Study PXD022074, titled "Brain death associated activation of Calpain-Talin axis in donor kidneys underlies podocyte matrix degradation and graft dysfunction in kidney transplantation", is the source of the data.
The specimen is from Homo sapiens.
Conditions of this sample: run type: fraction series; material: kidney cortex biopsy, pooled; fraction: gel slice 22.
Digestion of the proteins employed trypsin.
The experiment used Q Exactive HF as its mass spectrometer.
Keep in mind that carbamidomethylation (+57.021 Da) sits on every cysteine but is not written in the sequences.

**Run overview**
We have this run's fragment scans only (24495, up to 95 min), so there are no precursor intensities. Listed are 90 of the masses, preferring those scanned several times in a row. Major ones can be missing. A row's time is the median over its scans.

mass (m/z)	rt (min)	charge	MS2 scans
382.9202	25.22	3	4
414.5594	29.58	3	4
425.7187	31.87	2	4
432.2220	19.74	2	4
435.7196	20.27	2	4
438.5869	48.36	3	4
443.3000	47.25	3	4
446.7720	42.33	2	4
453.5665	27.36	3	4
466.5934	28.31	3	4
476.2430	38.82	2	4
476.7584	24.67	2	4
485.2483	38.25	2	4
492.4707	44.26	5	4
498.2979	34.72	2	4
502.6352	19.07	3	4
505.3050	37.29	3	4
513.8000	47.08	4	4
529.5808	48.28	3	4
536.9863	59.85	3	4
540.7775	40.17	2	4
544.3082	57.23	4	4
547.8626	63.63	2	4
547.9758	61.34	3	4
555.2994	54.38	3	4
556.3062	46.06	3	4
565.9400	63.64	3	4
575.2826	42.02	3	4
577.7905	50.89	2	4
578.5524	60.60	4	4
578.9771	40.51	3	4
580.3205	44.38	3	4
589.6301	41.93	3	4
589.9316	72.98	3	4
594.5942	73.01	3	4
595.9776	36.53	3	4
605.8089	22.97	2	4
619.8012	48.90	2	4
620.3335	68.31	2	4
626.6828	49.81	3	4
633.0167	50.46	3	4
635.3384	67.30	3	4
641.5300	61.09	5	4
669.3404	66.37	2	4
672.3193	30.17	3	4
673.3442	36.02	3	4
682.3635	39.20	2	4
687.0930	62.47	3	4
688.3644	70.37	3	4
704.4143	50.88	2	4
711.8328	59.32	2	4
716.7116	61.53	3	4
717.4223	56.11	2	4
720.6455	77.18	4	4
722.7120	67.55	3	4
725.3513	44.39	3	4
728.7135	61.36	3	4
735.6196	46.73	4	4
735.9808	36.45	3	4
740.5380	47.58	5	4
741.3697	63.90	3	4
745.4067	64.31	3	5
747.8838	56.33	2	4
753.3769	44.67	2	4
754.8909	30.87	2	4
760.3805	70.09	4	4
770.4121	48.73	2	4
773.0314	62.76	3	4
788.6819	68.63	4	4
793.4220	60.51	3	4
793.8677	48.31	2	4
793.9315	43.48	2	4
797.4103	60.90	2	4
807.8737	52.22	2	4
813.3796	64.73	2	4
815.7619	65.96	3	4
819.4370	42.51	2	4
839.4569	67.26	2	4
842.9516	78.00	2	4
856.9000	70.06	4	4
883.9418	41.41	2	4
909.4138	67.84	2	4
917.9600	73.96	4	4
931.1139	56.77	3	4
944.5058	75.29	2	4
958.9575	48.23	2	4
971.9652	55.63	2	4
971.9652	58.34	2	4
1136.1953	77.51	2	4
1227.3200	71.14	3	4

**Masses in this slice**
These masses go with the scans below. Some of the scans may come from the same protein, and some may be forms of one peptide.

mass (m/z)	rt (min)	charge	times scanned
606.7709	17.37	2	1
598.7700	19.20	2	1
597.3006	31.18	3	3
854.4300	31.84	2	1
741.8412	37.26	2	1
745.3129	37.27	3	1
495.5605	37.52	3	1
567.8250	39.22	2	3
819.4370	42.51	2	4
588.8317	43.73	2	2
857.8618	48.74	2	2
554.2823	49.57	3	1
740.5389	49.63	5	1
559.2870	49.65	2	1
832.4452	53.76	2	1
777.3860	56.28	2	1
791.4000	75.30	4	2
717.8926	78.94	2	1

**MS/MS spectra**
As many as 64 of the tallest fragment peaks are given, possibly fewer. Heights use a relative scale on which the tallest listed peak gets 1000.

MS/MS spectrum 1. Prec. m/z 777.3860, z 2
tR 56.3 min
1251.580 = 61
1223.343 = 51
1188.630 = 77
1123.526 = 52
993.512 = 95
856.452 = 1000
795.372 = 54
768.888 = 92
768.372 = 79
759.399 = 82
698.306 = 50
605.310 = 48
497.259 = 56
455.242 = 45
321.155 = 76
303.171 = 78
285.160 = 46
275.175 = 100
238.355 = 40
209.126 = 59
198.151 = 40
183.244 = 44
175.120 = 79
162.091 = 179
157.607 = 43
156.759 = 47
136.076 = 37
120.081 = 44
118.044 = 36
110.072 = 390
Proposed peptide: [Acetyl]-FLEEHPGGEEVLR (35%)
Source protein: Cytochrome b5 (CYB5A, P00167), if the peptide is right
Ions assigned: 110.072 -> imm(H); 120.081 -> imm(F); 162.091 -> a(1); 175.120 -> y(1); 275.175 -> a(2); 285.160 -> b(2)-H2O; 303.171 -> b(2); 497.259 -> y(9)^2; 759.399 -> y(7); 768.372 -> precursor-H2O^2; 795.372 -> b(6); 856.452 -> y(8); 993.512 -> y(9)

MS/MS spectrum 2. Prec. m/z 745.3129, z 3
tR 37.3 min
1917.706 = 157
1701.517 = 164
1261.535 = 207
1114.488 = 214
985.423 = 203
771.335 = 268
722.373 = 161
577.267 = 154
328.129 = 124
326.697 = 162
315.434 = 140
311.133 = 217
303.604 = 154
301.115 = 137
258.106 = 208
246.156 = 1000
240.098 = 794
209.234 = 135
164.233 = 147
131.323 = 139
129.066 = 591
Proposed peptide: EQAGGDATENFEDVGHS[Formyl]TDAR (30%); alternatively EQAGGDATENFEDVGHST[Formyl]DAR (5%)
Source protein: Cytochrome b5 (CYB5A, P00167), if the peptide is right
Ions assigned, assuming the first: 129.066 -> int(AG); 240.098 -> b(2)-H2O; 246.156 -> y(2); 258.106 -> b(2); 301.115 -> int(AGGD); 311.133 -> b(3)-H2O; 577.267 -> y(5); 771.335 -> y(7); 985.423 -> y(9); 1114.488 -> y(10); 1261.535 -> y(11)

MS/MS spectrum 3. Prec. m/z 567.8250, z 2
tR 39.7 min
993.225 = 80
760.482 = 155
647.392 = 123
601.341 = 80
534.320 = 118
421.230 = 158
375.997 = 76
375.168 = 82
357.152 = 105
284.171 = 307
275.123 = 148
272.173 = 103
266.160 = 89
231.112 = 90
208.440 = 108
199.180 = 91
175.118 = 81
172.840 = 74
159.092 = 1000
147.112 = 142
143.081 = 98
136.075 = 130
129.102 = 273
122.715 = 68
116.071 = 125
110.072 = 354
Proposed peptide: STWLILHHK (99%)
Source protein: Cytochrome b5 (CYB5A, P00167)
Ions assigned: 110.072 -> imm(H); 129.102 -> y(1)-H2O; 147.112 -> y(1); 159.092 -> imm(W); 266.160 -> y(2)-H2O; 275.123 -> int(HH); 284.171 -> y(2); 357.152 -> b(3)-H2O; 375.168 -> b(3); 421.230 -> y(3); 534.320 -> y(4); 601.341 -> b(5); 647.392 -> y(5); 760.482 -> y(6)

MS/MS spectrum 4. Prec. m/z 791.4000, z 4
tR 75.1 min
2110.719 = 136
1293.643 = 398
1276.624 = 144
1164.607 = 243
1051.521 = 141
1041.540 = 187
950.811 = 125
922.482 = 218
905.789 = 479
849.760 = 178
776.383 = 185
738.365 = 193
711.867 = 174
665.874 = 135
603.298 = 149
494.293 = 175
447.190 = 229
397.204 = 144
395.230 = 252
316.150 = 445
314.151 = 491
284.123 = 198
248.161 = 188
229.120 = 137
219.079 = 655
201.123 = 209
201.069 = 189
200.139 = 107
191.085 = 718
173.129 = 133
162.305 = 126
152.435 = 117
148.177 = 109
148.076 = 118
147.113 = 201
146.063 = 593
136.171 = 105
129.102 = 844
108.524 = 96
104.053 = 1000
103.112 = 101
Proposed peptide: MSLDPADLTHDTTGLTAKELEALDEVFTK picked at isotope +1 (90%)
Source protein: Neudesin (NENF, Q9UMX5)
Ions assigned: 104.053 -> imm(M); 129.102 -> y(1)-H2O; 147.113 -> y(1); 173.129 -> int(SL-CO); 191.085 -> a(2); 200.139 -> int(AK); 201.069 -> b(2)-H2O; 201.123 -> int(SL); 219.079 -> b(2); 248.161 -> y(2); 284.123 -> int(DPA); 314.151 -> b(3)-H2O; 316.150 -> int(SLD); 395.230 -> y(3); 397.204 -> int(LDPA); 447.190 -> b(4); 494.293 -> y(4); 738.365 -> y(6); 849.760 -> y(23)^3; 905.789 -> y(25)^3; 922.482 -> y(8); 1051.521 -> y(9); 1164.607 -> y(10); 1276.624 -> y(11)-NH3; 1293.643 -> y(11)

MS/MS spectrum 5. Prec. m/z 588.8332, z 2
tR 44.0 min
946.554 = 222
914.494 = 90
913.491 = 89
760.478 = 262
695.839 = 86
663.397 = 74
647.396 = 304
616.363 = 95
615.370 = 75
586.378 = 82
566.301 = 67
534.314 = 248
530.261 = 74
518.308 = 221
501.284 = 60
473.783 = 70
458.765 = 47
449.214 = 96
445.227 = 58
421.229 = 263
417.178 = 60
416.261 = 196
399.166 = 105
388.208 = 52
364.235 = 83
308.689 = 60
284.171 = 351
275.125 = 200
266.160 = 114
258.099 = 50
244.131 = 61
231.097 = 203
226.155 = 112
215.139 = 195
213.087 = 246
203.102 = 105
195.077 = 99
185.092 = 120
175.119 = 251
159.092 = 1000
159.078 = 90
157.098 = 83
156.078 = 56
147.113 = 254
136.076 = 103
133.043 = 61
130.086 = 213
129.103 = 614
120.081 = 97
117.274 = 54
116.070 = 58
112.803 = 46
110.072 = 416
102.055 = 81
Relative to scan 3, the neutral mass is about 42.02 Da heavier. The peaks in common include that scan's y(1), y(2), y(3), y(4), y(5) and y(6). Shifted by that mass: scan 3's b(3) to 417.178.
Proposed peptide: [Acetyl]-STWLILHHK (85%)
Source protein: Cytochrome b5 (CYB5A, P00167)
Ions assigned: 102.055 -> a(1); 110.072 -> imm(H); 129.103 -> y(1)-H2O; 130.086 -> y(1)-NH3; 147.113 -> y(1); 159.092 -> imm(W); 203.102 -> a(2); 213.087 -> b(2)-H2O; 231.097 -> b(2); 266.160 -> y(2)-H2O; 275.125 -> int(HH); 284.171 -> y(2); 364.235 -> int(ILH); 388.208 -> int(LHH); 399.166 -> b(3)-H2O; 417.178 -> b(3); 421.229 -> y(3); 473.783 -> y(7)^2; 530.261 -> b(4); 534.314 -> y(4); 647.396 -> y(5); 760.478 -> y(6); 946.554 -> y(7)

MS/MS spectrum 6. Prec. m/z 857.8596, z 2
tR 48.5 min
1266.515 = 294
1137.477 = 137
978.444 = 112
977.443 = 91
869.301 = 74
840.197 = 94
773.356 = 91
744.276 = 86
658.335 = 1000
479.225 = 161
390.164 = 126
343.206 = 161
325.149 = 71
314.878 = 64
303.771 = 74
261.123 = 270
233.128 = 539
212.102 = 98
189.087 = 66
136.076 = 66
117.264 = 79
Proposed peptide: STPYECGFDPMSPAR (90%)
Source protein: NADH-ubiquinone oxidoreductase chain 3 (MT-ND3, P03897)
Ions assigned: 136.076 -> imm(Y); 189.087 -> b(2); 233.128 -> int(PY-CO); 261.123 -> int(PY); 343.206 -> y(3); 390.164 -> int(PYE); 658.335 -> y(6); 773.356 -> y(7); 977.443 -> y(9); 978.444 -> y(9) iso1; 1137.477 -> y(10); 1266.515 -> y(11)

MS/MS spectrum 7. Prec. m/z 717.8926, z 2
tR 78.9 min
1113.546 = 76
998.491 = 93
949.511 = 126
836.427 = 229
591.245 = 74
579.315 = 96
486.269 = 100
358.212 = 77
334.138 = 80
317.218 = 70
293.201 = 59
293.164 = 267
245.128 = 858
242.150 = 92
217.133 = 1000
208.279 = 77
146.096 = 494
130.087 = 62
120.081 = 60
Proposed peptide: [Delta:H(2)C(2)]-AFIQLWAFDAVK (85%)
Source protein: Protein AMBP (AMBP, P02760)
Ions assigned: 120.081 -> imm(F); 130.087 -> y(1)-NH3; 217.133 -> a(2); 242.150 -> int(IQ); 245.128 -> b(2); 317.218 -> y(3); 334.138 -> int(AFD); 358.212 -> b(3); 486.269 -> b(4); 579.315 -> y(5); 836.427 -> y(7); 949.511 -> y(8)

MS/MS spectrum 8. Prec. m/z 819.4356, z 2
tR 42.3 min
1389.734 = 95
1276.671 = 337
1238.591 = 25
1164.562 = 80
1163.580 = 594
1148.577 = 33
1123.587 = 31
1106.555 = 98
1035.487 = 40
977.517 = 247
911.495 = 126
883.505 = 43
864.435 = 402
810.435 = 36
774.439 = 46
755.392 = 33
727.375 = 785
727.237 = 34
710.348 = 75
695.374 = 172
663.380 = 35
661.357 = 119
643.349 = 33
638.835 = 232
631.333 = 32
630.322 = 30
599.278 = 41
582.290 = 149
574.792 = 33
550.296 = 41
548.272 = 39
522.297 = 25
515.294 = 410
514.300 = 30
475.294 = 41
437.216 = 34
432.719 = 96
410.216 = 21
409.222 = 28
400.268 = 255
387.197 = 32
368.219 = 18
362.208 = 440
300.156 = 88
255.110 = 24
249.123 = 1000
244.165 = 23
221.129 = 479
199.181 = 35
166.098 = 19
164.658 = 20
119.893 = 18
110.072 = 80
Proposed peptide: TFIIGELHPDDRPK (99%)
Source protein: Cytochrome b5 (CYB5A, P00167)
Ions assigned: 110.072 -> imm(H); 221.129 -> a(2); 244.165 -> y(2); 249.123 -> b(2); 300.156 -> int(IGE); 362.208 -> b(3); 400.268 -> y(3); 432.719 -> y(7)^2; 437.216 -> int(GELH); 475.294 -> b(4); 514.300 -> b(5)-H2O; 515.294 -> y(4); 582.290 -> y(10)^2; 630.322 -> y(5); 638.835 -> y(11)^2; 643.349 -> b(6)-H2O; 661.357 -> b(6); 695.374 -> y(12)^2; 710.348 -> y(6)-NH3; 727.375 -> y(6); 774.439 -> b(7); 810.435 -> precursor-H2O^2; 864.435 -> y(7); 883.505 -> a(8); 911.495 -> b(8); 977.517 -> y(8); 1106.555 -> y(9); 1123.587 -> b(10); 1163.580 -> y(10); 1238.591 -> b(11); 1276.671 -> y(11); 1389.734 -> y(12)

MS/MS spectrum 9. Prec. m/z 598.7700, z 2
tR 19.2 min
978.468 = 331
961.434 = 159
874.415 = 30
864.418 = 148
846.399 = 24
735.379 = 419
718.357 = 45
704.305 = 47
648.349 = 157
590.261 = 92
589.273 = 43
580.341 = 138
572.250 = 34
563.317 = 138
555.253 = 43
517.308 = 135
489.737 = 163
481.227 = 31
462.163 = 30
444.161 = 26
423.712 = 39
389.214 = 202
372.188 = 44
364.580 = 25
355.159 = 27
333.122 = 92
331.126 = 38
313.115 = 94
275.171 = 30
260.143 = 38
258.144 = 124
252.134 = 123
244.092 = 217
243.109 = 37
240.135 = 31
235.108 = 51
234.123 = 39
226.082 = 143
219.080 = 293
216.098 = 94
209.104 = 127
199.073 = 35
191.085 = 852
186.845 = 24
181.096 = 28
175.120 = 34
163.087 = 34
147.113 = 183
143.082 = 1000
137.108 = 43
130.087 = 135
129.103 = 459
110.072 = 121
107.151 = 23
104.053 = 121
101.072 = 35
Proposed peptide: SMNESMKNQK (90%)
Source protein: Plasminogen receptor (KT) (PLGRKT, Q9HBL7)
Ions assigned: 101.072 -> imm(Q); 104.053 -> imm(M); 129.103 -> y(1)-H2O; 130.087 -> y(1)-NH3; 147.113 -> y(1); 191.085 -> a(2); 216.098 -> int(NE-CO); 219.080 -> b(2); 226.082 -> int(NE-H2O); 243.109 -> int(NQ); 244.092 -> int(NE); 258.144 -> y(2)-NH3; 260.143 -> int(MK); 275.171 -> y(2); 313.115 -> int(NES-H2O); 331.126 -> int(NES); 333.122 -> b(3); 372.188 -> y(3)-NH3; 389.214 -> y(3); 423.712 -> y(7)-H2O^2; 462.163 -> b(4); 481.227 -> y(8)-NH3^2; 489.737 -> y(8)^2; 517.308 -> y(4); 555.253 -> y(9)^2; 590.261 -> precursor-NH3^2; 648.349 -> y(5); 718.357 -> y(6)-NH3; 735.379 -> y(6); 864.418 -> y(7); 961.434 -> y(8)-NH3; 978.468 -> y(8)

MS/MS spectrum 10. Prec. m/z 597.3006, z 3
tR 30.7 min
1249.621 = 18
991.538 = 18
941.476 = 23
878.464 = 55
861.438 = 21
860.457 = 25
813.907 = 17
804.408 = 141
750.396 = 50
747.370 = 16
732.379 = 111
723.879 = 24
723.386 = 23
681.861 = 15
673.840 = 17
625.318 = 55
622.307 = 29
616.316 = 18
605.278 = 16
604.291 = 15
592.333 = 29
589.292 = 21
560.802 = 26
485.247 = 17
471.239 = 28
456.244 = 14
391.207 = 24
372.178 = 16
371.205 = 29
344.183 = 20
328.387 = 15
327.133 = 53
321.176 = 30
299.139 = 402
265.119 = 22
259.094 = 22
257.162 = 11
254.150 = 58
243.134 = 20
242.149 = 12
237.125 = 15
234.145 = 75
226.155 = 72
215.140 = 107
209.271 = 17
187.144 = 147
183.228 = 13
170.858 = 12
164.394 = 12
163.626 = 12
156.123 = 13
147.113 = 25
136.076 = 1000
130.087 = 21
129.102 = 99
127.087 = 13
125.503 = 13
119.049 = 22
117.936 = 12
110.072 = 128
Proposed peptide: YYTLEEIQKHNHSK (99%)
Source protein: Cytochrome b5 (CYB5A, P00167)
Ions assigned: 110.072 -> imm(H); 129.102 -> y(1)-H2O; 130.087 -> y(1)-NH3; 136.076 -> imm(Y); 147.113 -> y(1); 187.144 -> int(TL-CO); 215.140 -> int(TL); 234.145 -> y(2); 237.125 -> int(YT-CO); 242.149 -> int(IQ); 243.134 -> int(LE); 257.162 -> int(QK); 259.094 -> int(EE); 265.119 -> int(YT); 299.139 -> a(2); 327.133 -> b(2); 344.183 -> int(TLE); 371.205 -> y(3); 372.178 -> int(LEE); 485.247 -> y(4); 560.802 -> y(9)^2; 604.291 -> y(5)-H2O; 605.278 -> y(5)-NH3; 616.316 -> y(10)-H2O^2; 622.307 -> y(5); 625.318 -> y(10)^2; 681.861 -> y(11)^2; 723.386 -> y(12)-H2O^2; 723.879 -> y(12)-NH3^2; 732.379 -> y(12)^2; 750.396 -> y(6); 813.907 -> y(13)^2; 860.457 -> y(7)-H2O; 861.438 -> y(7)-NH3; 878.464 -> y(7); 991.538 -> y(8); 1249.621 -> y(10)

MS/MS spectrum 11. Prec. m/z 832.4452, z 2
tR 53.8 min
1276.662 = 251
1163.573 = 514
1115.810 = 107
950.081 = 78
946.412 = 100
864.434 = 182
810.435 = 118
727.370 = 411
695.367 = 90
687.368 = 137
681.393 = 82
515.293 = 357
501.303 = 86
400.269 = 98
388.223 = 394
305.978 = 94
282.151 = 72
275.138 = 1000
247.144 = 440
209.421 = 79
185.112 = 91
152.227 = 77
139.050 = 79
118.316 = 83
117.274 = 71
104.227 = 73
Against scan 8, the neutral mass is about 26.02 Da heavier. Shared peaks include that scan's y(3), y(4), y(6), y(7), y(10), y(11) and y(12)^2. Moved by the same mass: that scan's b(2) to 275.138, b(3) to 388.223, b(4) to 501.303, b(6) to 687.368.
Proposed peptide: [Delta:H(2)C(2)]-TFIIGELHPDDRPK (85%)
Source protein: Cytochrome b5 (CYB5A, P00167)
Ions assigned: 247.144 -> a(2); 275.138 -> b(2); 388.223 -> b(3); 400.269 -> y(3); 501.303 -> b(4); 515.293 -> y(4); 687.368 -> b(6); 695.367 -> y(12)^2; 727.370 -> y(6); 864.434 -> y(7); 1163.573 -> y(10); 1276.662 -> y(11)

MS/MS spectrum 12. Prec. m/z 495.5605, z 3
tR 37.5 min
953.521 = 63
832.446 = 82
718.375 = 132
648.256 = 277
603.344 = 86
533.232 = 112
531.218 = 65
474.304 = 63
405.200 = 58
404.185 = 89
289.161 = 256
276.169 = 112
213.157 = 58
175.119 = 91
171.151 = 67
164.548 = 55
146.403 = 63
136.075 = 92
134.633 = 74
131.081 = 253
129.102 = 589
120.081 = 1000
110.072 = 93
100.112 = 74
Proposed peptide: FKVGEEFDEDNR (99%)
Source protein: Retinoid-binding protein 7 (RBP7, Q96R05)
Ions assigned: 120.081 -> imm(F); 175.119 -> y(1); 276.169 -> b(2); 289.161 -> y(2); 404.185 -> y(3); 533.232 -> y(4); 648.256 -> y(5)

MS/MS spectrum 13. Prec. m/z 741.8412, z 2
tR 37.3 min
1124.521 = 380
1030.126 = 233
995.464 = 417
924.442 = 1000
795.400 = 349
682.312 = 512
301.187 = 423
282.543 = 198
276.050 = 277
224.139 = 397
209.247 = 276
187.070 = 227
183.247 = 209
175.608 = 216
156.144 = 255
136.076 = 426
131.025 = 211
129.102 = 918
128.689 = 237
Proposed peptide: EGATEAEISMTSTR (90%)
Source protein: Protein AMBP (AMBP, P02760)
Ions assigned: 187.070 -> b(2); 682.312 -> y(6); 795.400 -> y(7); 924.442 -> y(8); 995.464 -> y(9); 1124.521 -> y(10)

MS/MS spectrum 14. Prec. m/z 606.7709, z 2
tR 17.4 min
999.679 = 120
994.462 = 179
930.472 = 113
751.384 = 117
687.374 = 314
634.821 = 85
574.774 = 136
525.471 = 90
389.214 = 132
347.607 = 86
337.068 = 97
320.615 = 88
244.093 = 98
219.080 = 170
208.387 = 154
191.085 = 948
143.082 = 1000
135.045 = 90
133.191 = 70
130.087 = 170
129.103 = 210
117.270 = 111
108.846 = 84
Against scan 9, the neutral mass is about 16.00 Da heavier. The peaks in common include scan 9's b(2) and y(3). Shifted by that mass: that scan's y(6) to 751.384, y(8) to 994.462.
Proposed peptide: SMNESM[Oxidation]KNQK (90%)
Source protein: Plasminogen receptor (KT) (PLGRKT, Q9HBL7)
Ions assigned: 129.103 -> y(1)-H2O; 130.087 -> y(1)-NH3; 191.085 -> a(2); 219.080 -> b(2); 389.214 -> y(3); 574.774 -> precursor-CH4SO^2; 687.374 -> y(6)-CH4SO; 751.384 -> y(6); 994.462 -> y(8)

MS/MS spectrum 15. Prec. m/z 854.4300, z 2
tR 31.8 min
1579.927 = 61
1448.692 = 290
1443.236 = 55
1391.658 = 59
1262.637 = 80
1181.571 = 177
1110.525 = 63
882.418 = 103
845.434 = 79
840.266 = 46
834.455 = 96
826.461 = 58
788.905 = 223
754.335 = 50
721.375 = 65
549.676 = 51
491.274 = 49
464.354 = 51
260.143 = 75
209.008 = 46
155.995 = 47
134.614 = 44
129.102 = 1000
Proposed peptide: MKGEAEDILETEKSK (90%)
Source protein: Plasminogen receptor (KT) (PLGRKT, Q9HBL7)
Ions assigned: 129.102 -> y(1)-H2O; 260.143 -> b(2); 491.274 -> y(4); 721.375 -> y(6); 788.905 -> y(14)^2; 834.455 -> y(7); 845.434 -> precursor-H2O^2; 1262.637 -> y(11); 1448.692 -> y(13)

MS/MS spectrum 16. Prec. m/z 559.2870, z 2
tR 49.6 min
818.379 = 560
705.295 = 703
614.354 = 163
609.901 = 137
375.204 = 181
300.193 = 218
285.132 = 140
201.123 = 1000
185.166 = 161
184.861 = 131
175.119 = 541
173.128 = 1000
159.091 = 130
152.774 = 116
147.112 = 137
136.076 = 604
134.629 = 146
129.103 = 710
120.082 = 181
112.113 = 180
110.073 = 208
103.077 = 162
Proposed peptide: SLVIWDNDR (95%)
Source protein: Retinoid-binding protein 7 (RBP7, Q96R05)
Ions assigned: 159.091 -> imm(W); 173.128 -> a(2); 175.119 -> y(1); 201.123 -> b(2); 300.193 -> b(3); 705.295 -> y(5); 818.379 -> y(6)

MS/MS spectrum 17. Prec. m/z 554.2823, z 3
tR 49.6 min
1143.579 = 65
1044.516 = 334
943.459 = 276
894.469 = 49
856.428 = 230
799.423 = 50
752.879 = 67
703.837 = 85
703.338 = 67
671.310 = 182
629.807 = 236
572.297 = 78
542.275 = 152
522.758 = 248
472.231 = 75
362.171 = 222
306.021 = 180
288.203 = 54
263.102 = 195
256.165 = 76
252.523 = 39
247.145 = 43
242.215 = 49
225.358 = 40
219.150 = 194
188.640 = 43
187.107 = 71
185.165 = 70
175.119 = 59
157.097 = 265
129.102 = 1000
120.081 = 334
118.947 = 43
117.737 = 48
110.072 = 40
Proposed peptide: GVVFDVTSGKEFYGR (99%)
Source protein: Neudesin (NENF, Q9UMX5)
Ions assigned: 120.081 -> imm(F); 129.102 -> a(2); 157.097 -> b(2); 175.119 -> y(1); 219.150 -> int(VF-CO); 247.145 -> int(VF); 256.165 -> b(3); 263.102 -> int(FD); 362.171 -> int(VFD); 472.231 -> y(8)^2; 522.758 -> y(9)^2; 542.275 -> y(4); 572.297 -> y(10)^2; 629.807 -> y(11)^2; 671.310 -> y(5); 703.338 -> y(12)^2; 703.837 -> y(12)^2 iso1; 752.879 -> y(13)^2; 799.423 -> y(6); 856.428 -> y(7); 943.459 -> y(8); 1044.516 -> y(9); 1143.579 -> y(10)

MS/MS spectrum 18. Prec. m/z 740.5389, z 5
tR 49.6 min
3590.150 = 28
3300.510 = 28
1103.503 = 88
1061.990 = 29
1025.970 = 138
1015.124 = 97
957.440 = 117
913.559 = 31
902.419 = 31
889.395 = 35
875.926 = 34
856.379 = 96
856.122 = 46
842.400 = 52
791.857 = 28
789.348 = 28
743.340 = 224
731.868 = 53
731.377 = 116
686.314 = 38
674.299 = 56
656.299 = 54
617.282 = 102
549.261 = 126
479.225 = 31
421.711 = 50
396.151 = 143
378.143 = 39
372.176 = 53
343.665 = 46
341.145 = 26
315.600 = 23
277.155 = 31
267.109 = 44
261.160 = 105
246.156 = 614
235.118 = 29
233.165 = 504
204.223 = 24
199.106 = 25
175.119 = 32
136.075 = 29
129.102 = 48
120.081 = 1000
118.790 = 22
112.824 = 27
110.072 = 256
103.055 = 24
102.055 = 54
Proposed peptide: FLEEHPGGEEVLREQAGGDATENFEDVGHSTDAR (90%)
Source protein: Cytochrome b5 (CYB5A, P00167)
Ions assigned: 102.055 -> imm(E); 110.072 -> imm(H); 120.081 -> imm(F); 175.119 -> y(1); 233.165 -> a(2); 235.118 -> int(HP); 246.156 -> y(2); 261.160 -> b(2); 267.109 -> int(EH); 341.145 -> int(PGGE); 343.665 -> y(6)^2; 372.176 -> y(7)^2; 378.143 -> int(EEH-H2O); 396.151 -> int(EEH); 421.711 -> y(8)^2; 479.225 -> y(9)^2; 549.261 -> y(5); 617.282 -> y(11)^2; 656.299 -> b(5); 674.299 -> y(12)^2; 686.314 -> y(6); 743.340 -> y(7); 789.348 -> y(14)^2; 842.400 -> y(8); 875.926 -> b(15)^2; 957.440 -> y(9); 1015.124 -> y(29)^3; 1025.970 -> b(19)^2; 1103.503 -> b(21)-NH3^2

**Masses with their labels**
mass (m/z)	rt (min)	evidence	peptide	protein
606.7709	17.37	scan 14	SMNESM[Oxidation]KNQK	PLGRKT
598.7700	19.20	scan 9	SMNESMKNQK	PLGRKT
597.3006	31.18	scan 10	YYTLEEIQKHNHSK	CYB5A
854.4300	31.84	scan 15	MKGEAEDILETEKSK	PLGRKT
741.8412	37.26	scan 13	EGATEAEISMTSTR	AMBP
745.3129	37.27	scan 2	EQAGGDATENFEDVGHS[Formyl]TDAR (only a guess)	CYB5A, if the peptide is right
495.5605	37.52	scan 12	FKVGEEFDEDNR	RBP7
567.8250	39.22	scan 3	STWLILHHK	CYB5A
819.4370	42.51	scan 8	TFIIGELHPDDRPK	CYB5A
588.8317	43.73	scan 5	[Acetyl]-STWLILHHK	CYB5A
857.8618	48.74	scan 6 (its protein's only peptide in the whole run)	STPYECGFDPMSPAR	MT-ND3 (rests on one peptide)
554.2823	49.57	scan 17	GVVFDVTSGKEFYGR	NENF
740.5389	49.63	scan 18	FLEEHPGGEEVLREQAGGDATENFEDVGHSTDAR	CYB5A
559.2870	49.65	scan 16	SLVIWDNDR	RBP7
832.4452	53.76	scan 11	[Delta:H(2)C(2)]-TFIIGELHPDDRPK	CYB5A
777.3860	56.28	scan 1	[Acetyl]-FLEEHPGGEEVLR (only a guess)	CYB5A, if the peptide is right
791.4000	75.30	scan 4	MSLDPADLTHDTTGLTAKELEALDEVFTK picked at isotope +1	NENF
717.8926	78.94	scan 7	[Delta:H(2)C(2)]-AFIQLWAFDAVK	AMBP

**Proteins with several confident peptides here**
- Scans 3, 5, 8, 10, 11 and 18: 4 peptides of Cytochrome b5 (CYB5A, P00167). These scans cover residues 11-33, 40-73 and 78-91 of its 134 residues. Scans 1 and 2 may belong here too.
- Scans 4 and 17: 2 peptides of Neudesin (NENF, Q9UMX5). These scans cover residues 70-84 and 103-131 of its 172 residues.
- Scans 7 and 13: 2 peptides of Protein AMBP (AMBP, P02760). These scans cover residues 72-85 and 298-309 of its 352 residues.
- Scans 9, 14 and 15: 2 peptides of Plasminogen receptor (KT) (PLGRKT, Q9HBL7). These scans cover residues 8-17 and 106-120 of its 147 residues.
- Scans 12 and 16: 2 peptides of Retinoid-binding protein 7 (RBP7, Q96R05). These scans cover residues 65-76 and 85-93 of its 134 residues.